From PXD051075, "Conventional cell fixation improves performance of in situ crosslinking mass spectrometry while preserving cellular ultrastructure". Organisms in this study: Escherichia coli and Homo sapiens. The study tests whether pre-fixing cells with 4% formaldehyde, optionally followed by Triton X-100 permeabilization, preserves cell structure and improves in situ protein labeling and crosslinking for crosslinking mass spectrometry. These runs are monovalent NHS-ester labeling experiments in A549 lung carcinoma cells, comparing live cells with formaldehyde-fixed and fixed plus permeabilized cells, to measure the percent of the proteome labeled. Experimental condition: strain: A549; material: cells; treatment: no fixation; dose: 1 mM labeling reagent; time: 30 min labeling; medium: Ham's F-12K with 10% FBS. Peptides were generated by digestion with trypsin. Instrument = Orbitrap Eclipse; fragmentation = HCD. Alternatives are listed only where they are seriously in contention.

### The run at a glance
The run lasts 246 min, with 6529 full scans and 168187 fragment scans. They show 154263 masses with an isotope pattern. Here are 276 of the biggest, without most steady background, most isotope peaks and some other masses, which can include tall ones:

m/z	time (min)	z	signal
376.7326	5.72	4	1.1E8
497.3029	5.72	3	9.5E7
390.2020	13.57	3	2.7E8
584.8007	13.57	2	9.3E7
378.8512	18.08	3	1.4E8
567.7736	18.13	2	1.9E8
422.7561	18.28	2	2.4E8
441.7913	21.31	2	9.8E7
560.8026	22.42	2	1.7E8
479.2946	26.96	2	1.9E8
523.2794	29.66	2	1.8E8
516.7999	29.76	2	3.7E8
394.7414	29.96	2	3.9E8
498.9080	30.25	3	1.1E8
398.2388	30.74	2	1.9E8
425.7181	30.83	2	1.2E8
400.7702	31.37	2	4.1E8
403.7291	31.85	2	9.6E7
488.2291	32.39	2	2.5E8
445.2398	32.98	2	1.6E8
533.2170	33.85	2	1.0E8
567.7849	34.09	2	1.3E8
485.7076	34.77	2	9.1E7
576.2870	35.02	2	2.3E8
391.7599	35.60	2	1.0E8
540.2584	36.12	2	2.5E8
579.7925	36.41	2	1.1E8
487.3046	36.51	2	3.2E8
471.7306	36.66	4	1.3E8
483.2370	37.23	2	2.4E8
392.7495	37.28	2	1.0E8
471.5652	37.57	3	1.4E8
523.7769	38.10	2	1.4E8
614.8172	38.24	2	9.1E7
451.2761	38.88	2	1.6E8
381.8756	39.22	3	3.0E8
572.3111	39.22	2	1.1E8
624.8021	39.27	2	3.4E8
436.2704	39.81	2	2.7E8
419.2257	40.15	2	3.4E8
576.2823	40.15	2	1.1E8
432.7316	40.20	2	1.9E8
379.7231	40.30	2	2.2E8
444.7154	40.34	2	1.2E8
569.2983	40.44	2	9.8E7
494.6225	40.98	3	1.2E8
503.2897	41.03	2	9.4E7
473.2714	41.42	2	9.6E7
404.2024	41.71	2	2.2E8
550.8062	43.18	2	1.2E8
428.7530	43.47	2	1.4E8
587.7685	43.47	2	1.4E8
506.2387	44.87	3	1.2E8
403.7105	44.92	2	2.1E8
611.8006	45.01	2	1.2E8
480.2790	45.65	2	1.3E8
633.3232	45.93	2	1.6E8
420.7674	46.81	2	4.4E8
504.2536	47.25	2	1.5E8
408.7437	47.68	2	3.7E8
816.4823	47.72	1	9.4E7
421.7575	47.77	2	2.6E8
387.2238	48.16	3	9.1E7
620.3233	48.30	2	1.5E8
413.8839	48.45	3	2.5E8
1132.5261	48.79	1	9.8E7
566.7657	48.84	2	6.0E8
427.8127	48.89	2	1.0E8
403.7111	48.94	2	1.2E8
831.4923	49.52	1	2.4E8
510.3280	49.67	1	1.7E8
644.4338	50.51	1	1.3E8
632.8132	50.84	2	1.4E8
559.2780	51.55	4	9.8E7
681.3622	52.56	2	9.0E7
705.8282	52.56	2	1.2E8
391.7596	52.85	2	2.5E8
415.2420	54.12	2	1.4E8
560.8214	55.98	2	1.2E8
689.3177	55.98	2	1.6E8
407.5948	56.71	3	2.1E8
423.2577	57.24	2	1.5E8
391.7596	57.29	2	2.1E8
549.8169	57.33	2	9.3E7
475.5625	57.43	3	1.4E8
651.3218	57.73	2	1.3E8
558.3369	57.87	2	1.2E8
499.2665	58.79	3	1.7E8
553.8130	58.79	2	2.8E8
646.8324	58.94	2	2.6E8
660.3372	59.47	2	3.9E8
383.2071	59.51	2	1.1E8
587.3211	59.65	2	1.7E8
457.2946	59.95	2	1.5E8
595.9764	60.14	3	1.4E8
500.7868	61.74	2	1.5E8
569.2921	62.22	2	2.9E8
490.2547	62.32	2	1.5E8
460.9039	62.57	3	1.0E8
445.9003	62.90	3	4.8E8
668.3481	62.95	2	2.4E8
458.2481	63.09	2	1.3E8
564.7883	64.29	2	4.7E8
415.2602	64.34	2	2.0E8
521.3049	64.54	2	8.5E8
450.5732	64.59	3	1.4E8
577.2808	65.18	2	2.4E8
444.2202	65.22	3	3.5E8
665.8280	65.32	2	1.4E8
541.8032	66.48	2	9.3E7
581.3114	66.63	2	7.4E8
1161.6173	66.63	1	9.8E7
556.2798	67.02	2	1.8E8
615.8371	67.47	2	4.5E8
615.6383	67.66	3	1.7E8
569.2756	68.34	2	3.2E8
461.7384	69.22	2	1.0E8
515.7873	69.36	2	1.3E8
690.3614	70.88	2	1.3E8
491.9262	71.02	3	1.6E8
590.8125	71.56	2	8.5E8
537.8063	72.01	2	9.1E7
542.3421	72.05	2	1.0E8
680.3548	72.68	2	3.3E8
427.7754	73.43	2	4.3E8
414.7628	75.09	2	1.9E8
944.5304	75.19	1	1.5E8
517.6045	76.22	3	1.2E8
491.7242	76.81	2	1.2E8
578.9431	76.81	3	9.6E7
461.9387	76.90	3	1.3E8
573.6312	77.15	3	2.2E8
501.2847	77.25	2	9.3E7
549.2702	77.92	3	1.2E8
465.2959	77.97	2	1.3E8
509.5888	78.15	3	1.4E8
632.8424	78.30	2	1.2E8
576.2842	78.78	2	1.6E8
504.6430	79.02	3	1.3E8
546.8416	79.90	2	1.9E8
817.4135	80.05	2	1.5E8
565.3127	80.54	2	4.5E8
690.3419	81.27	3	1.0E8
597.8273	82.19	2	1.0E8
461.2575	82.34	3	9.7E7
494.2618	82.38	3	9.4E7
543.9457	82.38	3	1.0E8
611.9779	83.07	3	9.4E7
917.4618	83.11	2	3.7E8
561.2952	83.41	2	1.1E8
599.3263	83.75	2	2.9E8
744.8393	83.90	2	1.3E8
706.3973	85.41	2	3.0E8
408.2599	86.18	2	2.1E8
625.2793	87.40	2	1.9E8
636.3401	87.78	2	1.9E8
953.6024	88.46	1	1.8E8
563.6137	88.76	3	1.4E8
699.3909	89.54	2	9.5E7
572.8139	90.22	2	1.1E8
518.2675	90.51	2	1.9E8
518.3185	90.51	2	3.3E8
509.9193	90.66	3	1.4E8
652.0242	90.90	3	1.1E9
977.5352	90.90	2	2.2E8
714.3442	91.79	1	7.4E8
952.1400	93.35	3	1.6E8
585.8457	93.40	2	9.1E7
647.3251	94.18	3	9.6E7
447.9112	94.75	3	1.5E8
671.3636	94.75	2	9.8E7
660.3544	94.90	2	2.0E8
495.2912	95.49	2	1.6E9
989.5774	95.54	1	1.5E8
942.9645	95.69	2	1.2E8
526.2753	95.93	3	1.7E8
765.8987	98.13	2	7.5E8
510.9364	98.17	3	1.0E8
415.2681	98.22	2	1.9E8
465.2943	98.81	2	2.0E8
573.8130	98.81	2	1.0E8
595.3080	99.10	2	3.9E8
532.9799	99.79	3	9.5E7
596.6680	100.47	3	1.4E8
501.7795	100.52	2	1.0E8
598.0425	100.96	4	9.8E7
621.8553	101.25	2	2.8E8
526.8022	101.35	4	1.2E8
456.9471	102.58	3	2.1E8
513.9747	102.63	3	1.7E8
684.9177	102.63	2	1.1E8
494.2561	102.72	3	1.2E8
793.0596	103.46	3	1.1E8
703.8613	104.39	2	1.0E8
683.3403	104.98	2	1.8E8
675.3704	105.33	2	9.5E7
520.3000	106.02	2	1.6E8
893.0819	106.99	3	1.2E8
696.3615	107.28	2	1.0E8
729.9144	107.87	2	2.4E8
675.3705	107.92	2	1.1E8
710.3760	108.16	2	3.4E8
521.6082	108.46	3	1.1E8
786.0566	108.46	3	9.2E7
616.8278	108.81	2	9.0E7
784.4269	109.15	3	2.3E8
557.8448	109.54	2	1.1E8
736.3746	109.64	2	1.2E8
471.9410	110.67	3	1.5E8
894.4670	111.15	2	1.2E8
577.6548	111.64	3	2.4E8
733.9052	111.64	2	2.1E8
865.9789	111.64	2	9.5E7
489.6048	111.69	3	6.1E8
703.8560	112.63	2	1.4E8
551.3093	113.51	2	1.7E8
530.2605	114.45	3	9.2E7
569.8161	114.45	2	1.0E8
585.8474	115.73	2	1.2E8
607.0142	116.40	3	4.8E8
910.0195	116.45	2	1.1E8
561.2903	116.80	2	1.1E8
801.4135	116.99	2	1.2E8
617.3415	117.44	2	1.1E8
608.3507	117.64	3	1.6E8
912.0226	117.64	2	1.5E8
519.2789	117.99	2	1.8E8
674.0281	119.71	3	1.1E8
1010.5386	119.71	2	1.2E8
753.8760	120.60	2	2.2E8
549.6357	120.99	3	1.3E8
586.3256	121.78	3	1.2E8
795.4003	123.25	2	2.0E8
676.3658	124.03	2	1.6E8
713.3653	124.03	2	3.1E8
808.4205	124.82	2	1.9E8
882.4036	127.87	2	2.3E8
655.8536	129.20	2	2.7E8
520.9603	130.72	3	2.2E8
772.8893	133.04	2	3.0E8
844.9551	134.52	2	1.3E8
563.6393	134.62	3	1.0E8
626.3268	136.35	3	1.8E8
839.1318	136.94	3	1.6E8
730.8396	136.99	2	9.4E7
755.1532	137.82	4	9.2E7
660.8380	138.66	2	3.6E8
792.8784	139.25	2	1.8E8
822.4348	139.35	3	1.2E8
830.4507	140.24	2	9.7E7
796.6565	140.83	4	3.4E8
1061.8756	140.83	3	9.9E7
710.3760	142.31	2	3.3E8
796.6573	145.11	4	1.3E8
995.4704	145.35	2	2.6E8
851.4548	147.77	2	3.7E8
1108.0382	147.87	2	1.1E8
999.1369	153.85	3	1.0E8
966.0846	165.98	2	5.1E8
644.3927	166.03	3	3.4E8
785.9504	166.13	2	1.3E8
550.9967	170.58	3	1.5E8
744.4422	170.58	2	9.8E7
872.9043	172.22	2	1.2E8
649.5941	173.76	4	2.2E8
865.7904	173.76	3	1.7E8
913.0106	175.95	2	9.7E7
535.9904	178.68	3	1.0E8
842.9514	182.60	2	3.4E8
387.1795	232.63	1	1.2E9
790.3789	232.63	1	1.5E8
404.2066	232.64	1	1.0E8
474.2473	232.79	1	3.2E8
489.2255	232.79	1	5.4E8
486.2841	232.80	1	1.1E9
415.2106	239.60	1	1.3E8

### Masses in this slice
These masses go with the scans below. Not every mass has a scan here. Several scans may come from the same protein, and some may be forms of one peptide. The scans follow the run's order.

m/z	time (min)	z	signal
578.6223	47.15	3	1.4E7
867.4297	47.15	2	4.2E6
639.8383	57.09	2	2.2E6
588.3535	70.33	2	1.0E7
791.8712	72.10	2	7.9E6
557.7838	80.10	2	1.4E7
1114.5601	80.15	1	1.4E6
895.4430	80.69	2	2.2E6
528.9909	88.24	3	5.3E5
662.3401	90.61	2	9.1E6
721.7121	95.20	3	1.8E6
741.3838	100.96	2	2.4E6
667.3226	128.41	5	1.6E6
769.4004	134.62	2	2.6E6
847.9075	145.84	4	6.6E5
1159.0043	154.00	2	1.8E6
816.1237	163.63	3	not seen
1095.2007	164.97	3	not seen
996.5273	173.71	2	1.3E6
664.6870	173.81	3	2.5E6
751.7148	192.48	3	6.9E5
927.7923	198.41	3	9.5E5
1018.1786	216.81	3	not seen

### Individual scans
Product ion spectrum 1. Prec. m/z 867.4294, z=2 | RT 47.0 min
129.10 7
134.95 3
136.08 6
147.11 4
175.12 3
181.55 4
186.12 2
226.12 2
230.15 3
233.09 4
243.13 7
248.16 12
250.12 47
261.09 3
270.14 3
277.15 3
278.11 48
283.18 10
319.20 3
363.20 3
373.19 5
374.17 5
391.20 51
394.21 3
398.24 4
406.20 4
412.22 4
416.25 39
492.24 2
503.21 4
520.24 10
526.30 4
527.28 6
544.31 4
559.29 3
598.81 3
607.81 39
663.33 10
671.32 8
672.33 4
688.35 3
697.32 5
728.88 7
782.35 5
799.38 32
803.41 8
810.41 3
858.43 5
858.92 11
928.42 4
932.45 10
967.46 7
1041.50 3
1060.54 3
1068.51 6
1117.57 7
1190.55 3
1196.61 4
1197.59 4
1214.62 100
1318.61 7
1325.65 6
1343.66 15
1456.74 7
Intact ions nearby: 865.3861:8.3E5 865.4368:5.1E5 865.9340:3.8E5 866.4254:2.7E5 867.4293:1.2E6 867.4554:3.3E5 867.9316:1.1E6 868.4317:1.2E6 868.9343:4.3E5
Likeliest peptide: NYLEPGKEC[Carbamidomethyl]VQPATK [firm, 99%]
Source protein: Sarcoplasmic/endoplasmic reticulum calcium ATPase 2 (ATP2A2, P16615)
Peak labels:
- y1-H2O, 129.10
- immonium Y, 136.08
- y1, 147.11
- int(GK), 186.12
- int(QP), 226.12
- y2-H2O, 230.15
- int(LE), 243.13
- y2, 248.16
- a2, 250.12
- b2-NH3, 261.09
- int(PAT), 270.14
- int(YL), 277.15
- b2, 278.11
- int(PGK), 283.18
- y3, 319.20
- a3, 363.20
- b3-H2O, 373.19
- b3-NH3, 374.17
- b3, 391.20
- y4-H2O, 398.24
- int(YLE), 406.20
- int(EPGK), 412.22
- y4, 416.25
- a4, 492.24
- b4-NH3, 503.21
- b4, 520.24
- y5-H2O, 526.30
- y5-NH3, 527.28
- y5, 544.31
- y10 2+, 559.29
- y11-H2O 2+, 598.81
- y11 2+, 607.81
- y12-H2O 2+, 663.33
- int(PGKEC[Carbamidomethyl]V), 671.32
- y12 2+, 672.33
- y13 2+, 728.88
- y7, 803.41
- y14 2+, 810.41
- precursor-H2O 2+, 858.43
- precursor-NH3 2+, 858.92
- y8, 932.45
- y9, 1060.54
- y10, 1117.57
- b10, 1190.55
- y11-H2O, 1196.61
- y11-NH3, 1197.59
- y11, 1214.62
- b11, 1318.61
- y12-H2O, 1325.65
- y12, 1343.66
- y13, 1456.74

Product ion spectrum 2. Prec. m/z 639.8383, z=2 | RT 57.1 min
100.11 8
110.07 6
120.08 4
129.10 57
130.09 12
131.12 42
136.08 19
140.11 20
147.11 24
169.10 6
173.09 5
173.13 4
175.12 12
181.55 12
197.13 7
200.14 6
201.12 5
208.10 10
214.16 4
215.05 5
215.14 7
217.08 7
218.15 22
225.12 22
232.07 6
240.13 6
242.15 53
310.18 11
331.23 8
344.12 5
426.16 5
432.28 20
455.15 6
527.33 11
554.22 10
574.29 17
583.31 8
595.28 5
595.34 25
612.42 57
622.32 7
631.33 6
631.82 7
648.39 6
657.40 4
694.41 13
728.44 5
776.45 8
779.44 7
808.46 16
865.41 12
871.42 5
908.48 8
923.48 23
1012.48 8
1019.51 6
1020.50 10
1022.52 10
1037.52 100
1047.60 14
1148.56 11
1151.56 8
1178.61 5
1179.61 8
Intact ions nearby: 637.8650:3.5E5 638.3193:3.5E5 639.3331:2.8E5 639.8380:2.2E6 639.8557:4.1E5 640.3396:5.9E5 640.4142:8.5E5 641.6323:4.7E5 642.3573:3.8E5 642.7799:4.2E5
Likeliest peptide: AC[Carbamidomethyl]SK[Propionyl]QTLSSLK [tentative, 40%]
Source protein: N-acylneuraminate cytidylyltransferase (CMAS, Q8NFW8), if the peptide is right
Peak labels:
- y1-H2O, 129.10
- y1-NH3, 130.09
- y1, 147.11
- b2, 232.07
- precursor-NH3 2+, 631.33
- y6, 648.39
- y7, 776.45
- y9, 1047.60

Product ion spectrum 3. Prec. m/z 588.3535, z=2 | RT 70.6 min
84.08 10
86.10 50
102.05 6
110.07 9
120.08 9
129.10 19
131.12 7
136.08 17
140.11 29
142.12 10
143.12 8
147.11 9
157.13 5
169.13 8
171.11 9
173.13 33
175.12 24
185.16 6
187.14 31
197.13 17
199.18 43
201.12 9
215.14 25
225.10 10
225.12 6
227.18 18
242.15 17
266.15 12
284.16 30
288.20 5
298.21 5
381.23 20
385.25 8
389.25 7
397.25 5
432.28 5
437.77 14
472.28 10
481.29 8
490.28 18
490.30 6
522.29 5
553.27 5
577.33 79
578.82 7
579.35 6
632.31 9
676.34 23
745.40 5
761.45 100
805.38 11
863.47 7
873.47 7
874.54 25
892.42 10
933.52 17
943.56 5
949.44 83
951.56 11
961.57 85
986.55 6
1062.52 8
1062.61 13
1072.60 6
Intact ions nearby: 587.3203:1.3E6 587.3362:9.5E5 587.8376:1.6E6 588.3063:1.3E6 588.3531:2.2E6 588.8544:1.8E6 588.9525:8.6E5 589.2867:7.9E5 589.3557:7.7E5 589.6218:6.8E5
Likeliest peptide: LTSIK[Propionyl]STTLR [good, 90%]
Source protein: Sarcoplasmic/endoplasmic reticulum calcium ATPase 2 (ATP2A2, P16615)
Peak labels:
- immonium L/I, 86.10
- int(SI-CO), 173.13
- y1, 175.12
- a2, 187.14
- b2-H2O, 197.13
- int(SI), 201.12
- b2, 215.14
- b3-H2O, 284.16
- y2, 288.20
- int(IK[Propionyl]), 298.21
- y6 2+, 381.23
- int(SIK[Propionyl]), 385.25
- y3, 389.25
- b4-H2O, 397.25
- y7 2+, 437.77
- y8 2+, 481.29
- y4, 490.30
- y5, 577.33
- precursor-H2O 2+, 579.35
- y6, 761.45
- y7, 874.54
- y8-H2O, 943.56
- y8, 961.57
- y9, 1062.61

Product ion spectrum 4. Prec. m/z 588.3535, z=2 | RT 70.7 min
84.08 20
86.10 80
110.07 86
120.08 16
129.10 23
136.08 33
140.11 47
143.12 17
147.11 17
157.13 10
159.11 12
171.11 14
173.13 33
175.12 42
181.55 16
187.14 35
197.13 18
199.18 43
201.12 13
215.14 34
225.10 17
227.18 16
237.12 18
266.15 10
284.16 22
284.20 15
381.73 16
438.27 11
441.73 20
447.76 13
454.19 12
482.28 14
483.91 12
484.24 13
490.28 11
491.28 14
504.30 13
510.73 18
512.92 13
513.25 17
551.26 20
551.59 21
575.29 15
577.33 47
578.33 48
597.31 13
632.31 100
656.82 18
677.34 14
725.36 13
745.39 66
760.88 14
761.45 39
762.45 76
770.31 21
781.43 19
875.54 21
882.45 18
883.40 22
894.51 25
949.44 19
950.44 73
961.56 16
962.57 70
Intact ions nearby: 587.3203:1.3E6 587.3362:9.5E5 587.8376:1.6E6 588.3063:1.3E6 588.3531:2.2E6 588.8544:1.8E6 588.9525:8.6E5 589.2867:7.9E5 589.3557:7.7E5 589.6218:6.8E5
Likeliest peptide: LTSIK[Propionyl]STTLR [tentative, 40%]
Source protein: Sarcoplasmic/endoplasmic reticulum calcium ATPase 2 (ATP2A2, P16615), if the peptide is right
Peak labels:
- immonium L/I, 86.10
- y1, 175.12
- a2, 187.14
- b2-H2O, 197.13
- b2, 215.14
- b3-H2O, 284.16
- y5, 577.33
- y6, 761.45
- y8, 961.56

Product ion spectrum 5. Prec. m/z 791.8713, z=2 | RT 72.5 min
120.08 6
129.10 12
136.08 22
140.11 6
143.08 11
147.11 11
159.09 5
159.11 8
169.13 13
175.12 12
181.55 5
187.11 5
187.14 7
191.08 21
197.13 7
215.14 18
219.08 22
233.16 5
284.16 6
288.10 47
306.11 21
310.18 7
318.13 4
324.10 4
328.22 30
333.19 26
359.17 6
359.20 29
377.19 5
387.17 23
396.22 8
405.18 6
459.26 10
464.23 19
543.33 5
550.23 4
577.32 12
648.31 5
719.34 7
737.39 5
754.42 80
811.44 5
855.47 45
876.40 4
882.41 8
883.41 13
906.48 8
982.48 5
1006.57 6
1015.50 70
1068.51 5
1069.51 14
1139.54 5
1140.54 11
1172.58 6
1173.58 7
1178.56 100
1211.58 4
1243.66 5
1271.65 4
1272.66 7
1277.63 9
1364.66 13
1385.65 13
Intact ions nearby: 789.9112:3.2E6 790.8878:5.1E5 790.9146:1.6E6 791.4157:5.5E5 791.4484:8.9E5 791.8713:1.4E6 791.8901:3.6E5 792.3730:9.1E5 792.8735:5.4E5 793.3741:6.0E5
Likeliest peptide: SMSVYC[Carbamidomethyl]TPNK[Propionyl]PSR [good, 90%]
Source protein: Sarcoplasmic/endoplasmic reticulum calcium ATPase 2 (ATP2A2, P16615)
Peak labels:
- immonium Y, 136.08
- int(SV-CO), 159.11
- y1, 175.12
- int(SV), 187.11
- a2, 191.08
- b2, 219.08
- b3-H2O, 288.10
- b3, 306.11
- int(YC[Carbamidomethyl]), 324.10
- y3, 359.20
- a4, 377.19
- b4-H2O, 387.17
- int(PNK[Propionyl]), 396.22
- b4, 405.18
- y4, 543.33
- b5-H2O, 550.23
- y6-NH3, 737.39
- y6, 754.42
- y7, 855.47
- y8, 1015.50
- y9, 1178.56
- y10, 1277.63
- y11, 1364.66

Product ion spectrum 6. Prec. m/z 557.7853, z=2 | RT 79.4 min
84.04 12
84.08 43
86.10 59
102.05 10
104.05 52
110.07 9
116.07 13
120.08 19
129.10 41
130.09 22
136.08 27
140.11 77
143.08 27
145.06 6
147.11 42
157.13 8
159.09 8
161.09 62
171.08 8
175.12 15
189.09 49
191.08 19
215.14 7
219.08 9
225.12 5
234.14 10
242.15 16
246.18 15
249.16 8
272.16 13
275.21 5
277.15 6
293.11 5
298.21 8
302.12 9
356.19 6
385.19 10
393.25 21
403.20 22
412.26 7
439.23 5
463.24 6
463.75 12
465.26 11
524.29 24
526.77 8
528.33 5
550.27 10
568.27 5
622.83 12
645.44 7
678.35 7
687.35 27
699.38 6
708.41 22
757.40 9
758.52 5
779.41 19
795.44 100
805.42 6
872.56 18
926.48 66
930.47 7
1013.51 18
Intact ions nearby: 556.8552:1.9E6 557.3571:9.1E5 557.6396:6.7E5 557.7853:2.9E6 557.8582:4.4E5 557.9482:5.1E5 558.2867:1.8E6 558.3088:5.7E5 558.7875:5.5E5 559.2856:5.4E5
Likeliest peptide: TSMSK[Propionyl]MFVK [good, 90%]
Source protein: Sarcoplasmic/endoplasmic reticulum calcium ATPase 2 (ATP2A2, P16615)
Peak labels:
- immonium K-NH3, 84.08
- immonium M, 104.05
- immonium F, 120.08
- y1-H2O, 129.10
- y1-NH3, 130.09
- y1, 147.11
- a2, 161.09
- b2-H2O, 171.08
- b2, 189.09
- int(SM-CO), 191.08
- int(SM), 219.08
- y2, 246.18
- int(SK[Propionyl]), 272.16
- b3-H2O, 302.12
- int(MSK[Propionyl]-H2O), 385.19
- y3, 393.25
- int(MSK[Propionyl]), 403.20
- int(K[Propionyl]MF), 463.24
- y7 2+, 463.75
- y4, 524.29
- int(SK[Propionyl]MF), 550.27
- y5, 708.41
- y6, 795.44
- y7, 926.48
- y8, 1013.51

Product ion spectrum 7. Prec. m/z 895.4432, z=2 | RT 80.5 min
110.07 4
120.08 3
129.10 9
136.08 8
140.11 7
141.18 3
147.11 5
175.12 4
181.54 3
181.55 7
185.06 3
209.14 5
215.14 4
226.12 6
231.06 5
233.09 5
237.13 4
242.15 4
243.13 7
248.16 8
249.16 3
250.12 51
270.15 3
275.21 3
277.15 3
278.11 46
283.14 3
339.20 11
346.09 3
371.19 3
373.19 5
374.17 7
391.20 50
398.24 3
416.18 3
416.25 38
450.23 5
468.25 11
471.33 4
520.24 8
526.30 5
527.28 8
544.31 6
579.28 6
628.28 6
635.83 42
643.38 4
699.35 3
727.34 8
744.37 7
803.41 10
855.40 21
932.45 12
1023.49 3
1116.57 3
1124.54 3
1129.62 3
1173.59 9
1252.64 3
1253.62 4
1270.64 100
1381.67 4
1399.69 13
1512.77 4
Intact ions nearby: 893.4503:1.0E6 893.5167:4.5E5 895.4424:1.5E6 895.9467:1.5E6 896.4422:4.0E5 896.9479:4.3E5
Against scan 1, the neutral mass is about 56.03 Da heavier. Shared peaks include scan 1's b3, b4, y1, y2, y4, y5, y7 and y8. Moved by the same mass, divided by the ion's charge: that scan's y9 to 1116.57, y10 to 1173.59, y11 to 1270.64, y11 2+ to 635.83, y12 to 1399.69.
Likeliest peptide: NYLEPGK[Propionyl]EC[Carbamidomethyl]VQPATK [good, 90%]
Source protein: Sarcoplasmic/endoplasmic reticulum calcium ATPase 2 (ATP2A2, P16615)
Peak labels:
- y1-H2O, 129.10
- immonium Y, 136.08
- y1, 147.11
- int(LE-CO), 215.14
- int(QP), 226.12
- int(GK[Propionyl]), 242.15
- int(LE), 243.13
- y2, 248.16
- int(YL-CO), 249.16
- a2, 250.12
- int(PAT), 270.15
- int(YL), 277.15
- b2, 278.11
- int(PGK[Propionyl]), 339.20
- int(GK[Propionyl]E), 371.19
- b3-H2O, 373.19
- b3-NH3, 374.17
- b3, 391.20
- y4-H2O, 398.24
- y4, 416.25
- int(EPGK[Propionyl]), 468.25
- b4, 520.24
- y5-H2O, 526.30
- y5-NH3, 527.28
- y5, 544.31
- int(PGK[Propionyl]EC[Carbamidomethyl]), 628.28
- y11 2+, 635.83
- y6, 643.38
- b12-H2O 2+, 727.34
- y7, 803.41
- y8, 932.45
- y9, 1116.57
- y10, 1173.59
- y11-H2O, 1252.64
- y11-NH3, 1253.62
- y11, 1270.64
- y12-H2O, 1381.67
- y12, 1399.69
- y13, 1512.77

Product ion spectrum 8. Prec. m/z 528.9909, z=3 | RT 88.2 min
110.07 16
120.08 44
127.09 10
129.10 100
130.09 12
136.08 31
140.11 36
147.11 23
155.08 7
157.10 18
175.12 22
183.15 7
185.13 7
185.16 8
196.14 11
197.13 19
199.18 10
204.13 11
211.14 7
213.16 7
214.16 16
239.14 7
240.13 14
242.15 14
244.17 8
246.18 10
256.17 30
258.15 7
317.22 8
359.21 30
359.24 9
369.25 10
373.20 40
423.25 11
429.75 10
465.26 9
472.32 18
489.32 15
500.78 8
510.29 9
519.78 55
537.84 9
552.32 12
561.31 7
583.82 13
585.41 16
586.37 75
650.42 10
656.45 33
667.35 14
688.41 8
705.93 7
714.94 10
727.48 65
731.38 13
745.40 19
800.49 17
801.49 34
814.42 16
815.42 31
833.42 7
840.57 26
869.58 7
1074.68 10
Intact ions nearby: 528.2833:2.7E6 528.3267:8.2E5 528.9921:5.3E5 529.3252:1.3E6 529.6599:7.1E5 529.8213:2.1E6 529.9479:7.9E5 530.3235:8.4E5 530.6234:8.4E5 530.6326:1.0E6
Likeliest peptide: GVEKPPHLAALILAR [firm, 99%]
Source protein: N-acylneuraminate cytidylyltransferase (CMAS, Q8NFW8)
Peak labels:
- immonium H, 110.07
- a2, 129.10
- b2, 157.10
- y1, 175.12
- int(LA), 185.13
- int(LAA), 256.17
- a3, 258.15
- y3, 359.24
- int(LAAL), 369.25
- b7 2+, 373.20
- b8 2+, 429.75
- b9 2+, 465.26
- y4, 472.32
- y9 2+, 489.32
- b10 2+, 500.78
- y10 2+, 537.84
- y5, 585.41
- y11 2+, 586.37
- y12 2+, 650.42
- y6, 656.45
- b14 2+, 705.93
- y13 2+, 714.94
- y7, 727.48
- b7, 745.40
- y8, 840.57
- y10, 1074.68

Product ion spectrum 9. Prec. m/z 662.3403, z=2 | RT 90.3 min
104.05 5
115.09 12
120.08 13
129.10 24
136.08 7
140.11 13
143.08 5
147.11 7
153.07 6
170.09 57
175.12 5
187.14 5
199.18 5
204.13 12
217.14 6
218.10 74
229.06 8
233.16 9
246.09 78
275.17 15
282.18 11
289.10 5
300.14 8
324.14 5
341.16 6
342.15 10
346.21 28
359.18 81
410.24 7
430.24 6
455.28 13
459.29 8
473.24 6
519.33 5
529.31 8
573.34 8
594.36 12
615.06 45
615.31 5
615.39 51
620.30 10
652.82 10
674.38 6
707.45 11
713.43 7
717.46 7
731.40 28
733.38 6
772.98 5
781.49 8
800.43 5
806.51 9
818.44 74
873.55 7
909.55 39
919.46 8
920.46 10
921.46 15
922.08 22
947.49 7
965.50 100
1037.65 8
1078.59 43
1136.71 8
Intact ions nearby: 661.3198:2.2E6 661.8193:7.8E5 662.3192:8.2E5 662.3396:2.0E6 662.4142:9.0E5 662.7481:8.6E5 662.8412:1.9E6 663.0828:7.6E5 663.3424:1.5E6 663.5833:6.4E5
Likeliest peptide: NMLFSGTNIAAGK [firm, 99%]
Source protein: Sarcoplasmic/endoplasmic reticulum calcium ATPase 2 (ATP2A2, P16615) (or a close relative)
Peak labels:
- immonium M, 104.05
- int(AA-CO), 115.09
- immonium F, 120.08
- y1-H2O, 129.10
- int(AA), 143.08
- y1, 147.11
- y2, 204.13
- a2, 218.10
- b2-NH3, 229.06
- b2, 246.09
- y3, 275.17
- b3-H2O, 341.16
- b3-NH3, 342.15
- y4, 346.21
- b3, 359.18
- y5, 459.29
- y6, 573.34
- y7, 674.38
- y8, 731.40
- y9-H2O, 800.43
- y9, 818.44
- y10-H2O, 947.49
- y10, 965.50
- y11, 1078.59

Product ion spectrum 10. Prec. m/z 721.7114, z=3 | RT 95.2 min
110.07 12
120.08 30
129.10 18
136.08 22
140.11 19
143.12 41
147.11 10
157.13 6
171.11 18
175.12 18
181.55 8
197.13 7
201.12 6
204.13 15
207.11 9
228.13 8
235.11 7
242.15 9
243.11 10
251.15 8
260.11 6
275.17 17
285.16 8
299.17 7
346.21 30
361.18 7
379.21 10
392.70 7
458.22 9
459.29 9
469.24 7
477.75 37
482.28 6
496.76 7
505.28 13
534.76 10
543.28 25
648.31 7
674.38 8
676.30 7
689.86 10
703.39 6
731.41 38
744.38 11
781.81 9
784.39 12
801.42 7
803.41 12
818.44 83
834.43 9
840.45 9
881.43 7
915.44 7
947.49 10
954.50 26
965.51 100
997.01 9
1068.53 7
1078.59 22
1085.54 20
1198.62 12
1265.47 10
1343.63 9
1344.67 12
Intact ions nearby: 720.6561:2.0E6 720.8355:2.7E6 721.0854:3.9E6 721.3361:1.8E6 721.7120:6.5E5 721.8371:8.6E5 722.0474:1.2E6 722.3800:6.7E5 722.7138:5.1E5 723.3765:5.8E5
Relative to scan 9, the neutral mass is about 839.45 Da heavier. Recurring here: scan 9's y3, y4, y5, y7, y8, y9, y10 and y11. Shifted by that mass: that scan's b2 to 1085.54 (b9 here), b3 to 1198.62 (b10 here).
Likeliest peptide: AVNQDKK[Propionyl]NMLFSGTNIAAGK [fair, 80%]; else AVNQDK[Propionyl]KNMLFSGTNIAAGK [speculative, 5%]
Too few site-determining ions to place the modification firmly.
Source protein: Sarcoplasmic/endoplasmic reticulum calcium ATPase 2 (ATP2A2, P16615) (or a close relative)
Peak labels (first sequence):
- immonium F, 120.08
- y1-H2O, 129.10
- a2, 143.12
- y1, 147.11
- b2, 171.11
- y2, 204.13
- int(FS-CO), 207.11
- int(NI), 228.13
- int(FS), 235.11
- int(NQ), 243.11
- y3, 275.17
- b3, 285.16
- int(K[Propionyl]N), 299.17
- y4, 346.21
- y5, 459.29
- b8-NH3 2+, 469.24
- b8 2+, 477.75
- b9-NH3 2+, 534.76
- b9 2+, 543.28
- y7, 674.38
- y8, 731.41
- y9, 818.44
- b7, 840.45
- y10-H2O, 947.49
- b8, 954.50
- y10, 965.51
- y18 2+, 997.01
- y11, 1078.59
- b9, 1085.54
- b10, 1198.62

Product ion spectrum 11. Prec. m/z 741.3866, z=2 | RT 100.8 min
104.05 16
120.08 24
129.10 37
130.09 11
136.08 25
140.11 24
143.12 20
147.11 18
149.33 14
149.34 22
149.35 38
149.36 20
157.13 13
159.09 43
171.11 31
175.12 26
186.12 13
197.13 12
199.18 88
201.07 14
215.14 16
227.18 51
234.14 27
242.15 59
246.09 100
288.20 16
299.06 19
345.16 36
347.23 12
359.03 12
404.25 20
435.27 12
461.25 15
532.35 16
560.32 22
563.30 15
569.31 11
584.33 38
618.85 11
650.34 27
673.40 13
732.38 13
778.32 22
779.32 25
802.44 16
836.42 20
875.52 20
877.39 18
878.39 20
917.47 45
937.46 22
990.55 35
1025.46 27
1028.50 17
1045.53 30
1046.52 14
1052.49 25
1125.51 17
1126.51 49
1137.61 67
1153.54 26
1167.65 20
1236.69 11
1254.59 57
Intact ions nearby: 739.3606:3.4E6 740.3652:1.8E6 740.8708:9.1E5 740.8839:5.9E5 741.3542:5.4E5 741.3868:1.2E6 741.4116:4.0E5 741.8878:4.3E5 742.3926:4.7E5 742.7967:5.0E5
Likeliest peptide: MNVFDTELKGLSK [firm, 99%]
Source protein: Sarcoplasmic/endoplasmic reticulum calcium ATPase 2 (ATP2A2, P16615)
Peak labels:
- immonium M, 104.05
- immonium F, 120.08
- y1-H2O, 129.10
- y1-NH3, 130.09
- y1, 147.11
- y2, 234.14
- b2, 246.09
- b3, 345.16
- y3, 347.23
- y4, 404.25
- y5, 532.35
- y10 2+, 569.31
- y11 2+, 618.85
- precursor-H2O 2+, 732.38
- y8, 875.52
- y9, 990.55
- y10, 1137.61
- y11, 1236.69
Likely also present: GLAITFVSDENDAK, charge 2, m/z 740.37; its peaks: b2 171.11, b3 242.15, y7 778.32, y8 877.39, y10 1125.51

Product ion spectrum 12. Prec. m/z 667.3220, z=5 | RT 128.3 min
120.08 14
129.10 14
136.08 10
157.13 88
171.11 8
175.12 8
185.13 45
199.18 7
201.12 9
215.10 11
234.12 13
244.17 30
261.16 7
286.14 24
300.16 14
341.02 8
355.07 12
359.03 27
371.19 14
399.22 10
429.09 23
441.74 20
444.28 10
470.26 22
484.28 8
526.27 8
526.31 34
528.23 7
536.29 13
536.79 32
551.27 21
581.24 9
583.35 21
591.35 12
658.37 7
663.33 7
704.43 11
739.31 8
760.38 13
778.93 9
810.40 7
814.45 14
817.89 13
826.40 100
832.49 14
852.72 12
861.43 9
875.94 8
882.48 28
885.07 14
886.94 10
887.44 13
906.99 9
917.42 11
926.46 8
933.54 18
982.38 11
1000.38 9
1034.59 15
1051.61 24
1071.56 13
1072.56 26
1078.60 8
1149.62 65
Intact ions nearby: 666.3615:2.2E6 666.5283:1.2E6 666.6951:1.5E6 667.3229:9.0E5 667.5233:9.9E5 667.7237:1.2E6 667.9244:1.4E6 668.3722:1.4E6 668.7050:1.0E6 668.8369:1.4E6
Likeliest peptide: AIVDALPPPC[Carbamidomethyl]ESAC[Carbamidomethyl]TVPTDVDKWFHHQKN [good, 90%]
Source protein: Inorganic pyrophosphatase (PPA1, Q15181)
Peak labels:
- immonium F, 120.08
- a2, 157.13
- b2, 185.13
- y2, 261.16
- int(VDA), 286.14
- int(DAL), 300.16
- b4, 399.22
- b5, 470.26
- y4, 526.27
- int(PTDVD), 528.23
- y13 3+, 551.27
- int(PPPC[Carbamidomethyl]E), 581.24
- b6, 583.35
- y5, 663.33
- y6, 810.40
- y13-NH3 2+, 817.89
- y13 2+, 826.40
- y21 3+, 852.72
- y14 2+, 875.94
- y22 3+, 885.07
- y23 3+, 917.42
- y15 2+, 926.46

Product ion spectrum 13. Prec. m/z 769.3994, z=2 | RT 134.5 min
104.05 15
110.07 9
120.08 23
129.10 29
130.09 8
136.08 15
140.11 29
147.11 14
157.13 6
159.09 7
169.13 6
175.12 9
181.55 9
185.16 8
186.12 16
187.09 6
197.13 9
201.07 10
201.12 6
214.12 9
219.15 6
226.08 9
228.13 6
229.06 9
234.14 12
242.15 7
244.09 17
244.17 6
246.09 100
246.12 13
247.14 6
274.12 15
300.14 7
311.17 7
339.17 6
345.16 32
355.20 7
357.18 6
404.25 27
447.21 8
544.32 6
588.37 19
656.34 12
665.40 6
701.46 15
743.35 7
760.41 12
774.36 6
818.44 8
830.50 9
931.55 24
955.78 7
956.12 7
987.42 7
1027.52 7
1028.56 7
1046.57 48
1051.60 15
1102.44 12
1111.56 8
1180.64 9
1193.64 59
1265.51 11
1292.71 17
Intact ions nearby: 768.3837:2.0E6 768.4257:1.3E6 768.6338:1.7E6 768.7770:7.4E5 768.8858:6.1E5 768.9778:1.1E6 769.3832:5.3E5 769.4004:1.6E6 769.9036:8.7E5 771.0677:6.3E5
Relative to scan 11, this peptide measures about 56.03 Da heavier. Recurring here: scan 11's b2, b3, y1, y2 and y4. Moved by the same mass: that scan's y5 to 588.37, y8 to 931.55, y9 to 1046.57, y10 to 1193.64, y11 to 1292.71.
Likeliest peptide: MNVFDTELK[Propionyl]GLSK [good, 90%]
Source protein: Sarcoplasmic/endoplasmic reticulum calcium ATPase 2 (ATP2A2, P16615)
Peak labels:
- immonium M, 104.05
- immonium F, 120.08
- y1-H2O, 129.10
- y1-NH3, 130.09
- y1, 147.11
- int(NV-CO), 186.12
- int(LS), 201.12
- int(NV), 214.12
- int(VF-CO), 219.15
- b2-NH3, 229.06
- y2, 234.14
- int(K[Propionyl]G), 242.15
- b2, 246.09
- int(VF), 247.14
- b3, 345.16
- y4, 404.25
- y5, 588.37
- y6, 701.46
- y7, 830.50
- y8, 931.55
- y9-H2O, 1028.56
- y9, 1046.57
- y10, 1193.64
- y11, 1292.71

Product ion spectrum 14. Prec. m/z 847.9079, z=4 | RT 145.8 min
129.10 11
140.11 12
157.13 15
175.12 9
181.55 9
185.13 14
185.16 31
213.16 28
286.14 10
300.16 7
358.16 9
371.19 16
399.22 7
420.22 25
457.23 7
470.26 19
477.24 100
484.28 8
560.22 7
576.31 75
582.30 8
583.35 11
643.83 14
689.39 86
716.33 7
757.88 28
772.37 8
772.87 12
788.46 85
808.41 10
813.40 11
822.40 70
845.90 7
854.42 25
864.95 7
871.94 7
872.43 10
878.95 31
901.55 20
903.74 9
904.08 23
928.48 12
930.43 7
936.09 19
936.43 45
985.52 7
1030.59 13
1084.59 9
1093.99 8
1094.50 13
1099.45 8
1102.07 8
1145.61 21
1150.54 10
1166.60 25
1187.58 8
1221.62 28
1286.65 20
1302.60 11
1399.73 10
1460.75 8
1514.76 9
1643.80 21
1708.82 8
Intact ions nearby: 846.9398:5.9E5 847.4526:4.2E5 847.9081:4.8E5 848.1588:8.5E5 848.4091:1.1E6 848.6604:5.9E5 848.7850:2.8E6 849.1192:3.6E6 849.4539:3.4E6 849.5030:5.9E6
Likeliest peptide: AIVDALPPPC[Carbamidomethyl]ESAC[Carbamidomethyl]TVPTDVDKWFHHQK[Propionyl]N [tentative, 40%]
Source protein: Inorganic pyrophosphatase (PPA1, Q15181), if the peptide is right
Peak labels:
- a2, 157.13
- b2, 185.13
- y2-NH3, 300.16
- b4, 399.22
- b5, 470.26
- y4, 582.30
- b6, 583.35
- y13-NH3 2+, 845.90
- y13 2+, 854.42
- y22 3+, 903.74
- y22 3+ isotope, 904.08
- y23 3+, 936.09
- y23 3+ isotope, 936.43

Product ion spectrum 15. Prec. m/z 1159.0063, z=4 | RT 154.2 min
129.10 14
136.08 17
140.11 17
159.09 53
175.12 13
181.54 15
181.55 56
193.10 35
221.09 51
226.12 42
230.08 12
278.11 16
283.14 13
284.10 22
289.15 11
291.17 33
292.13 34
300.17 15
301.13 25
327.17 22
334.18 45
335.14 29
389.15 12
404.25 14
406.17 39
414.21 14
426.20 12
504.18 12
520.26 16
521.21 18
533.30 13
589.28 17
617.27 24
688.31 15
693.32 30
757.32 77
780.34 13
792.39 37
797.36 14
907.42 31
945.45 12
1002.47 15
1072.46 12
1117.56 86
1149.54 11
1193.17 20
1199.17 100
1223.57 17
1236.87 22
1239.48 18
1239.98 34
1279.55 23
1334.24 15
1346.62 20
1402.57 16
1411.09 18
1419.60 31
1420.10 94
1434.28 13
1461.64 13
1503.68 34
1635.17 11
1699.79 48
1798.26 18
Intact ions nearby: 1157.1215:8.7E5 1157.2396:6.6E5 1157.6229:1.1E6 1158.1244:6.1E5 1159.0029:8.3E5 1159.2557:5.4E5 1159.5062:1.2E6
Likeliest peptide: GYIWNYGAIPQTWEDPGHNDK[Carbamidomethyl]HTGC[Carbamidomethyl]C[Carbamidomethyl]GDNDPIDVC[Carbamidomethyl]EIGSK [speculative, 20%]; else GYIWNYGAIPQTWEDPGH[Carbamidomethyl]NDKHTGC[Carbamidomethyl]C[Carbamidomethyl]GDNDPIDVC[Carbamidomethyl]EIGSK [speculative, 5%]; else GYIWNYGAIPQTWEDPGHNDKH[Carbamidomethyl]TGC[Carbamidomethyl]C[Carbamidomethyl]GDNDPIDVC[Carbamidomethyl]EIGSK [speculative, 5%]
Too few site-determining ions to place the modification firmly.
Source protein: Inorganic pyrophosphatase (PPA1, Q15181), if the peptide is right
Peak labels (first sequence):
- y1-H2O, 129.10
- immonium Y, 136.08
- immonium W, 159.09
- a2, 193.10
- b2, 221.09
- int(PQ), 226.12
- int(ND), 230.08
- int(NY), 278.11
- y3, 291.17
- int(YGA), 292.13
- int(IW), 300.17
- int(WN), 301.13
- int(PQT), 327.17
- b3, 334.18
- int(NYG), 335.14
- int(VC[Carbamidomethyl]E), 389.15
- y4, 404.25
- int(NYGA), 406.17
- int(IWN), 414.21
- b4, 520.26
- int(WNYG), 521.21
- y5, 533.30
- b5-NH3, 617.27
- y6, 693.32
- int(PQTWED), 757.32
- b6-NH3, 780.34
- y7, 792.39
- b6, 797.36
- y8, 907.42
- y10, 1117.56
- y31 3+, 1199.17
- y32 3+, 1236.87
- y34 3+, 1279.55
- y12, 1346.62
- y25-H2O 2+, 1411.09
- y25 2+, 1420.10
- y13, 1461.64
- y28 2+, 1635.17
- y31 2+, 1798.26

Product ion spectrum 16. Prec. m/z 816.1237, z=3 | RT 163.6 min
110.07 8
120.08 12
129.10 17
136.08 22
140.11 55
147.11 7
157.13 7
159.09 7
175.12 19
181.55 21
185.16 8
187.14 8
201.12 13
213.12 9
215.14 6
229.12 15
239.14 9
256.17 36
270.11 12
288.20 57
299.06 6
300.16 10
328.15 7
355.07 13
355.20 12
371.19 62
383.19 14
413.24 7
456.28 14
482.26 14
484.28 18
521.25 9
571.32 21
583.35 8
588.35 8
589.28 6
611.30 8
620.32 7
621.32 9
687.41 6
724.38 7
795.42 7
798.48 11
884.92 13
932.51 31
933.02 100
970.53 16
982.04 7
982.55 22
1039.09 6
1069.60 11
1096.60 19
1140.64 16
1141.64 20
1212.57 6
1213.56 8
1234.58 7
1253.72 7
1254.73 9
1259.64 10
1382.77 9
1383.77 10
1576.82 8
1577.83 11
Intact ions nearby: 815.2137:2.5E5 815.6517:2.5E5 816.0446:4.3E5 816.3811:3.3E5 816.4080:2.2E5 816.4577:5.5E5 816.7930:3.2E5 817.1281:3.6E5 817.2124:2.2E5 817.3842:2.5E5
Likeliest peptide: AK[Propionyl]DIVPGDIVEIAVGDKVPADIR [good, 90%]
Source protein: Sarcoplasmic/endoplasmic reticulum calcium ATPase 2 (ATP2A2, P16615)
Peak labels:
- y1, 175.12
- b2-NH3, 239.14
- b2, 256.17
- int(PGD), 270.11
- y2, 288.20
- int(ADI), 300.16
- b3, 371.19
- int(PGDI), 383.19
- int(K[Propionyl]DI), 413.24
- a4, 456.28
- int(PGDIV), 482.26
- b4, 484.28
- y5, 571.32
- b5, 583.35
- int(PGDIVE), 611.30
- y7, 798.48
- y18 2+, 932.51
- y9, 970.53
- y19 2+, 982.04
- y10, 1069.60
- y11, 1140.64
- y11 isotope, 1141.64
- y12, 1253.72
- y12 isotope, 1254.73
- y13, 1382.77
- y13 isotope, 1383.77

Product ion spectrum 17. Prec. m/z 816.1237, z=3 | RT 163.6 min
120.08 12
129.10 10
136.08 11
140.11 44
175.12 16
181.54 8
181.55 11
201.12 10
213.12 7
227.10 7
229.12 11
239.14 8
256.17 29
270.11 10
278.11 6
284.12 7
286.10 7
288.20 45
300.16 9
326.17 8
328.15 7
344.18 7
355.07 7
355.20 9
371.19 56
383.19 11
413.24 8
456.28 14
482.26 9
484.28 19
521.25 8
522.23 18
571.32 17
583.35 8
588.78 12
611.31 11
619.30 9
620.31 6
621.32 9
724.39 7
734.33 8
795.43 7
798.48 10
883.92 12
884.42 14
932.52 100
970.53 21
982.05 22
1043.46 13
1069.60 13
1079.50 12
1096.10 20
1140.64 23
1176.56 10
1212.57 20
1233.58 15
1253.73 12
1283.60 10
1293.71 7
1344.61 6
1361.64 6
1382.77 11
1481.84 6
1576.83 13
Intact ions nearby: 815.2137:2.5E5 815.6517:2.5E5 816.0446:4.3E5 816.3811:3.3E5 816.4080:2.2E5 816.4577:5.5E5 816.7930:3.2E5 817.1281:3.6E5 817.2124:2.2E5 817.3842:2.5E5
Same precursor as scan 16 and at about the same time. Shared peaks include that scan's y7, y9, y10, y11, y12, y13, y18 2+ and y19 2+.
Likeliest peptide: AK[Propionyl]DIVPGDIVEIAVGDKVPADIR [good, 90%]
Source protein: Sarcoplasmic/endoplasmic reticulum calcium ATPase 2 (ATP2A2, P16615)
Peak labels:
- y1, 175.12
- int(DI-CO), 201.12
- int(DI), 229.12
- b2-NH3, 239.14
- b2, 256.17
- int(PGD), 270.11
- int(PAD), 284.12
- y2, 288.20
- int(K[Propionyl]D), 300.16
- b3, 371.19
- int(PGDI), 383.19
- int(K[Propionyl]DI), 413.24
- a4, 456.28
- int(PGDIV), 482.26
- b4, 484.28
- y5, 571.32
- b5, 583.35
- int(PGDIVE), 611.31
- y7, 798.48
- y18 2+, 932.52
- y9, 970.53
- y19 2+, 982.05
- y10, 1069.60
- y21 2+, 1096.10
- y11, 1140.64
- y12, 1253.73
- y13, 1382.77
- y14, 1481.84

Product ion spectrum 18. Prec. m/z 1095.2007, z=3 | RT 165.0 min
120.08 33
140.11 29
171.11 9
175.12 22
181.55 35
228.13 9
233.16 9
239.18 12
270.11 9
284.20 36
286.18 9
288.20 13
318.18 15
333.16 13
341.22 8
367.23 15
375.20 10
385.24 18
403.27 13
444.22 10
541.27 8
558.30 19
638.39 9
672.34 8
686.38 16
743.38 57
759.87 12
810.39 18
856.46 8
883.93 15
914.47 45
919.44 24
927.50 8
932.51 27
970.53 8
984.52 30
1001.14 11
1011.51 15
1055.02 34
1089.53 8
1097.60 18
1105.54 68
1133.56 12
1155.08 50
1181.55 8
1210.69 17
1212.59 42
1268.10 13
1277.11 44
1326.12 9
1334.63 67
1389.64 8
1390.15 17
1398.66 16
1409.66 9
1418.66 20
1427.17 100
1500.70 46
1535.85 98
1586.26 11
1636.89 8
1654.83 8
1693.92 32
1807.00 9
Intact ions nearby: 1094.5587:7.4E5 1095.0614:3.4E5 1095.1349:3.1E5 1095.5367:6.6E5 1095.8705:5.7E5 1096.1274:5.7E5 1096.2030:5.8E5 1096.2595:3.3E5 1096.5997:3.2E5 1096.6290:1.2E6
Likeliest peptide: IGIFGQDEDVTSK[Propionyl]AFTGREFDELNPSAQR [good, 90%]
Source protein: Sarcoplasmic/endoplasmic reticulum calcium ATPase 2 (ATP2A2, P16615)
Peak labels:
- immonium F, 120.08
- b2, 171.11
- y1, 175.12
- int(LN), 228.13
- b3, 284.20
- int(GIF), 318.18
- int(FGQ), 333.16
- int(GIFG), 375.20
- y4-NH3, 444.22
- y5-NH3, 541.27
- y5, 558.30
- y6, 672.34
- y13 2+, 759.87
- y14 2+, 810.39
- y15 2+, 883.93
- y8, 914.47
- y16 2+, 919.44
- y17 2+, 1011.51
- y18 2+, 1055.02
- precursor-NH3 3+, 1089.53
- y19 2+, 1105.54
- y20 2+, 1155.08
- y21 2+, 1212.59
- y22-H2O 2+, 1268.10
- y22 2+, 1277.11
- y23-NH3 2+, 1326.12
- y23 2+, 1334.63
- y24-H2O 2+, 1389.64
- y24-NH3 2+, 1390.15
- y24 2+, 1398.66
- y25-NH3 2+, 1418.66
- y25 2+, 1427.17
- y26 2+, 1500.70

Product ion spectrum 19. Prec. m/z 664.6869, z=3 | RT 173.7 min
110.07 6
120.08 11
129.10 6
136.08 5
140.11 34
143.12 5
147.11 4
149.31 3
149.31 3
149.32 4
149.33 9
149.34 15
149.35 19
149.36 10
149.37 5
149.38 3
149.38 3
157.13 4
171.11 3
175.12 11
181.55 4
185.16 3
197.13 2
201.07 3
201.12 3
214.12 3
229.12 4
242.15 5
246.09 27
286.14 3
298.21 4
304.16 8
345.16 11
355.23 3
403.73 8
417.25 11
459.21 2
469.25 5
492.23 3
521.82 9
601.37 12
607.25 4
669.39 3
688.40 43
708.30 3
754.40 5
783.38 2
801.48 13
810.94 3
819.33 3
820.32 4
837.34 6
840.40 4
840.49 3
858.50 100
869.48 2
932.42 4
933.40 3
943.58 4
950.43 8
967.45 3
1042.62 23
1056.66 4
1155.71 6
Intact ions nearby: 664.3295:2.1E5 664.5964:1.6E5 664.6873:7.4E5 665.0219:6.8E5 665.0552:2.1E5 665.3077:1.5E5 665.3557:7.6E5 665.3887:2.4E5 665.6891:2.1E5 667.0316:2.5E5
Compared with scan 13, this peptide measures about 454.25 Da heavier. The peaks in common include scan 13's b2 and b3. Moved by the same mass: that scan's y1 to 601.37 (y4 here), y2 to 688.40 (y5 here), y4 to 858.50 (y7 here), y5 to 1042.62 (y8 here), y6 to 1155.71 (y9 here).
Likeliest peptide: MNVFDTELK[Propionyl]GLSK[Propionyl]IER [good, 90%]
Source protein: Sarcoplasmic/endoplasmic reticulum calcium ATPase 2 (ATP2A2, P16615)
Peak labels:
- immonium F, 120.08
- int(GL-CO), 143.12
- int(GL), 171.11
- y1, 175.12
- int(LS), 201.12
- int(NV), 214.12
- int(K[Propionyl]G), 242.15
- b2, 246.09
- int(LK[Propionyl]), 298.21
- y2, 304.16
- b3, 345.16
- int(LK[Propionyl]G), 355.23
- y3, 417.25
- int(DTEL), 459.21
- b4, 492.23
- y8 2+, 521.82
- y4, 601.37
- b5, 607.25
- y5, 688.40
- b6, 708.30
- y6, 801.48
- b7-H2O, 819.33
- b7-NH3, 820.32
- b7, 837.34
- y7-H2O, 840.49
- y7, 858.50
- b8-H2O, 932.42
- b8-NH3, 933.40
- b8, 950.43
- y8, 1042.62
- y9, 1155.71

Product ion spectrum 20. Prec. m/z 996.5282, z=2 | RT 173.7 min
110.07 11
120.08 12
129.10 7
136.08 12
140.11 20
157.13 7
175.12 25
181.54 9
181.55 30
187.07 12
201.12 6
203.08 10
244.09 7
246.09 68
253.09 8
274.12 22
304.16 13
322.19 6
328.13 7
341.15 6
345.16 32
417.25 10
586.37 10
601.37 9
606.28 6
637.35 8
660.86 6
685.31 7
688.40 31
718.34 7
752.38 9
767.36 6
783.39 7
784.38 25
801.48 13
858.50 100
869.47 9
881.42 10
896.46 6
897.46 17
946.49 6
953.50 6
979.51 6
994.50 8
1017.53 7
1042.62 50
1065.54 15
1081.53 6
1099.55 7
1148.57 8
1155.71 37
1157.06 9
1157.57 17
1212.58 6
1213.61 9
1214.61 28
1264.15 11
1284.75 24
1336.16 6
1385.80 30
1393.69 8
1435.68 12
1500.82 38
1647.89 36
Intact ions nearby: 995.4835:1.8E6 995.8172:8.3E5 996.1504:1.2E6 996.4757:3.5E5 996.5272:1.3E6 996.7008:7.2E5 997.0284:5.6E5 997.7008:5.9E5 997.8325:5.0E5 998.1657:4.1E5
Same neutral mass as scan 19, at another charge and at about the same time. Recurring here: that scan's y2, y3, y4, y5, y6, y7, y8 and y9.
Likeliest peptide: MNVFDTELK[Propionyl]GLSK[Propionyl]IER [good, 90%]
Source protein: Sarcoplasmic/endoplasmic reticulum calcium ATPase 2 (ATP2A2, P16615)
Peak labels:
- immonium F, 120.08
- y1, 175.12
- int(LS), 201.12
- b2, 246.09
- y2, 304.16
- b3-NH3, 328.13
- b3, 345.16
- y3, 417.25
- y4, 601.37
- y5, 688.40
- y6, 801.48
- y7, 858.50
- y8, 1042.62
- y9, 1155.71
- y10, 1284.75
- y11, 1385.80
- y12, 1500.82
- y13, 1647.89

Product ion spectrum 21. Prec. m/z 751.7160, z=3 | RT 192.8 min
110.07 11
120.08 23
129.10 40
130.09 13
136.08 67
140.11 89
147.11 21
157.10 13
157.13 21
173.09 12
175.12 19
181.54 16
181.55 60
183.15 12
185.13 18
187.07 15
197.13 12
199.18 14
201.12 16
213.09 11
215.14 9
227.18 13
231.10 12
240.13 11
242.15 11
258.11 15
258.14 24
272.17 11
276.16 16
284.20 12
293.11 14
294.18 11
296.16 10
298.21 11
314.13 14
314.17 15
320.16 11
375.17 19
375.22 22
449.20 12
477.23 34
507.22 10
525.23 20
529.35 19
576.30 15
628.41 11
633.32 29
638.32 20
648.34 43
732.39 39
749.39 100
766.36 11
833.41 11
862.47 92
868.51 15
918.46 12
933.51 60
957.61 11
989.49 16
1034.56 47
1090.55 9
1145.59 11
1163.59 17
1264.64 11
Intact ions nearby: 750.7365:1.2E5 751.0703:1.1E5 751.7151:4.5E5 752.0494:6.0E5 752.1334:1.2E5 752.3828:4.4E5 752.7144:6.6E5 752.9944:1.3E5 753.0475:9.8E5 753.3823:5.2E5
Likeliest peptide: GVYEK[Propionyl]VGEATETALTC[Carbamidomethyl]LVEK [good, 90%]
Source protein: Sarcoplasmic/endoplasmic reticulum calcium ATPase 2 (ATP2A2, P16615) (or a close relative)
Peak labels:
- a2, 129.10
- y1-NH3, 130.09
- immonium Y, 136.08
- y1, 147.11
- b2, 157.10
- int(AL-CO), 157.13
- int(AT), 173.09
- int(AL), 185.13
- int(GE), 187.07
- int(LT-H2O), 197.13
- int(TE-H2O), 213.09
- int(LT), 215.14
- int(TE), 231.10
- int(GEA), 258.11
- y2-H2O, 258.14
- y2, 276.16
- int(K[Propionyl]V), 284.20
- int(YE), 293.11
- int(EK[Propionyl]-H2O), 296.16
- int(EK[Propionyl]), 314.17
- b3, 320.16
- int(LTC[Carbamidomethyl]), 375.17
- y3, 375.22
- b4, 449.20
- int(YEK[Propionyl]), 477.23
- int(VYEK[Propionyl]), 576.30
- b5, 633.32
- y5, 648.34
- b6, 732.39
- y6, 749.39
- y7, 862.47
- b8, 918.46
- y8, 933.51
- b9, 989.49
- y9, 1034.56
- b10, 1090.55
- y10-H2O, 1145.59
- y10, 1163.59
- y11, 1264.64

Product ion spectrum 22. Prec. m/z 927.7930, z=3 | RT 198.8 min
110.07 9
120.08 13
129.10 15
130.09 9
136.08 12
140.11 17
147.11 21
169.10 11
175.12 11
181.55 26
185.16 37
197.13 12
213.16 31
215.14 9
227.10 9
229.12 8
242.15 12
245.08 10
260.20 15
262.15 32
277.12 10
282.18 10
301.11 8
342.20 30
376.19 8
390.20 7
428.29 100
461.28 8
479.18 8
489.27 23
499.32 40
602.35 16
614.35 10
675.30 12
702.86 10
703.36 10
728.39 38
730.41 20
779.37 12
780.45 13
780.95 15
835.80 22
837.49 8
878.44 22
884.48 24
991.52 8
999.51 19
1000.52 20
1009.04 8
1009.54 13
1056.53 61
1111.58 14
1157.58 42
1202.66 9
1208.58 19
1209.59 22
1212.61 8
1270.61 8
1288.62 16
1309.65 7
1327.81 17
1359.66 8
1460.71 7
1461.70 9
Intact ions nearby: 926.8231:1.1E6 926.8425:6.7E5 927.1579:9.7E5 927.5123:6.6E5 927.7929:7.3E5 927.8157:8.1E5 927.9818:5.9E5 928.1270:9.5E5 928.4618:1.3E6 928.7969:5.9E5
Likeliest peptide: IVEFLQSFDEITAMTGDGVNDAPALK [firm, 99%]
Source protein: Sarcoplasmic/endoplasmic reticulum calcium ATPase 2 (ATP2A2, P16615)
Peak labels:
- immonium F, 120.08
- y1-H2O, 129.10
- y1-NH3, 130.09
- y1, 147.11
- int(AP), 169.10
- a2, 185.16
- int(IT-H2O), 197.13
- b2, 213.16
- int(IT), 215.14
- int(VE), 229.12
- int(LQ), 242.15
- int(DE), 245.08
- y2, 260.20
- int(EF), 277.12
- int(PAL), 282.18
- int(NDA), 301.11
- b3, 342.20
- int(VEF), 376.19
- int(EFL), 390.20
- y4, 428.29
- a4, 461.28
- int(SFDE), 479.18
- b4, 489.27
- y5, 499.32
- b5, 602.35
- y6, 614.35
- y7, 728.39
- b6, 730.41
- y9, 884.48
- y10, 999.51
- y10 isotope, 1000.52
- y11, 1056.53
- y12, 1157.58
- b10, 1208.58
- b10 isotope, 1209.59
- y13-H2O, 1270.61
- y13, 1288.62
- y14, 1359.66
- y15, 1460.71
- y15 isotope, 1461.70

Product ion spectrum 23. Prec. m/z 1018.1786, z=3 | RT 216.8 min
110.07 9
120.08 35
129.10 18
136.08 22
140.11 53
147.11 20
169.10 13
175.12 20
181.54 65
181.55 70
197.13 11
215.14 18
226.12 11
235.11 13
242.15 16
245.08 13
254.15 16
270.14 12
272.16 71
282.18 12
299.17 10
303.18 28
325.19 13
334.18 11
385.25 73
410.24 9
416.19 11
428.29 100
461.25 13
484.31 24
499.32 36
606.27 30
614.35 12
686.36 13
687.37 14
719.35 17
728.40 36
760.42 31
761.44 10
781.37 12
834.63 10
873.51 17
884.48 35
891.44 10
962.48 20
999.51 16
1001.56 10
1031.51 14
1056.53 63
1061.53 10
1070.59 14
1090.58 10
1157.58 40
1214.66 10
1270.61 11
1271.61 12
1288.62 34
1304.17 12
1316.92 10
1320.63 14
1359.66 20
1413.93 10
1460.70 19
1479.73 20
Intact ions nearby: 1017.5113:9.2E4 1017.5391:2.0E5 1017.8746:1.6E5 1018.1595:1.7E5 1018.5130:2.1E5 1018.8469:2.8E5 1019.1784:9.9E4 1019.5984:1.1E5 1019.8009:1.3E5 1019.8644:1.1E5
Relative to scan 22, this peptide measures about 271.16 Da heavier. The peaks in common include scan 22's y7, y9, y10, y11, y12, y13, y14 and y15. Moved by the same mass: that scan's b2 to 484.31 (b4 here), b4 to 760.42 (b6 here), b5 to 873.51 (b7 here), b6 to 1001.56 (b8 here), b10 to 1479.73 (b12 here).
Likeliest peptide: SK[Propionyl]IVEFLQSFDEITAMTGDGVNDAPALK [good, 90%]
Source protein: Sarcoplasmic/endoplasmic reticulum calcium ATPase 2 (ATP2A2, P16615)
Peak labels:
- immonium F, 120.08
- y1-H2O, 129.10
- y1, 147.11
- int(AP), 169.10
- int(IT-H2O), 197.13
- int(IT), 215.14
- int(SF), 235.11
- int(LQ), 242.15
- int(DE), 245.08
- b2-H2O, 254.15
- b2, 272.16
- int(PAL), 282.18
- b3, 385.25
- y4, 428.29
- b4, 484.31
- y5, 499.32
- y6, 614.35
- y7, 728.40
- b6, 760.42
- b7, 873.51
- y9, 884.48
- y10, 999.51
- b8, 1001.56
- y11, 1056.53
- b9-H2O, 1070.59
- y12, 1157.58
- y13-H2O, 1270.61
- y13-H2O isotope, 1271.61
- y13, 1288.62
- y14, 1359.66
- y15, 1460.70
- b12, 1479.73

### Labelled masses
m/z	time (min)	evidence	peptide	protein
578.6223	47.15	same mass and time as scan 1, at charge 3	NYLEPGKEC[Carbamidomethyl]VQPATK	ATP2A2
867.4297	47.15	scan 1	NYLEPGKEC[Carbamidomethyl]VQPATK	ATP2A2
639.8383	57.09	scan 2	AC[Carbamidomethyl]SK[Propionyl]QTLSSLK (only a guess)	CMAS, if the peptide is right
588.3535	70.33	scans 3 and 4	LTSIK[Propionyl]STTLR	ATP2A2
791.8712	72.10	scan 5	SMSVYC[Carbamidomethyl]TPNK[Propionyl]PSR	ATP2A2
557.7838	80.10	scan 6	TSMSK[Propionyl]MFVK	ATP2A2
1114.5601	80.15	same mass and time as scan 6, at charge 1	TSMSK[Propionyl]MFVK	ATP2A2
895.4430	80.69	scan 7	NYLEPGK[Propionyl]EC[Carbamidomethyl]VQPATK	ATP2A2
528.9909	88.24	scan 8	GVEKPPHLAALILAR	CMAS
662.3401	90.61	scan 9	NMLFSGTNIAAGK	ATP2A2 (or a close relative)
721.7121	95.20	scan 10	AVNQDKK[Propionyl]NMLFSGTNIAAGK (site uncertain)	ATP2A2 (or a close relative)
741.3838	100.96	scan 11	MNVFDTELKGLSK	ATP2A2
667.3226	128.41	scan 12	AIVDALPPPC[Carbamidomethyl]ESAC[Carbamidomethyl]TVPTDVDKWFHHQKN	PPA1
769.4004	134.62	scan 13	MNVFDTELK[Propionyl]GLSK	ATP2A2
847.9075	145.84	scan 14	AIVDALPPPC[Carbamidomethyl]ESAC[Carbamidomethyl]TVPTDVDKWFHHQK[Propionyl]N (only a guess)	PPA1, if the peptide is right
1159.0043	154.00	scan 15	GYIWNYGAIPQTWEDPGHNDK[Carbamidomethyl]HTGC[Carbamidomethyl]C[Carbamidomethyl]GDNDPIDVC[Carbamidomethyl]EIGSK (only a guess)	PPA1, if the peptide is right
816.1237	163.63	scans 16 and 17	AK[Propionyl]DIVPGDIVEIAVGDKVPADIR	ATP2A2
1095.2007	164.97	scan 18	IGIFGQDEDVTSK[Propionyl]AFTGREFDELNPSAQR	ATP2A2
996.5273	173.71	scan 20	MNVFDTELK[Propionyl]GLSK[Propionyl]IER	ATP2A2
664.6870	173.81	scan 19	MNVFDTELK[Propionyl]GLSK[Propionyl]IER	ATP2A2
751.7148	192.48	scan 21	GVYEK[Propionyl]VGEATETALTC[Carbamidomethyl]LVEK	ATP2A2 (or a close relative)
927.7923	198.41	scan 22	IVEFLQSFDEITAMTGDGVNDAPALK	ATP2A2
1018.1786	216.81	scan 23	SK[Propionyl]IVEFLQSFDEITAMTGDGVNDAPALK	ATP2A2

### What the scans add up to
- Scans 1, 3, 5, 6, 7, 9, 10, 11, 13, 16, 17, 18, 19, 20, 21, 22 and 23: 13 peptides of Sarcoplasmic/endoplasmic reticulum calcium ATPase 2 (ATP2A2, P16615). These scans cover residues 142-174, 199-218, 432-467, 493-514, 638-666, 684-711 and 989-1003 of its 1042 residues. 3 of the peptides could also come from a close relative. Scan 4 may belong here too.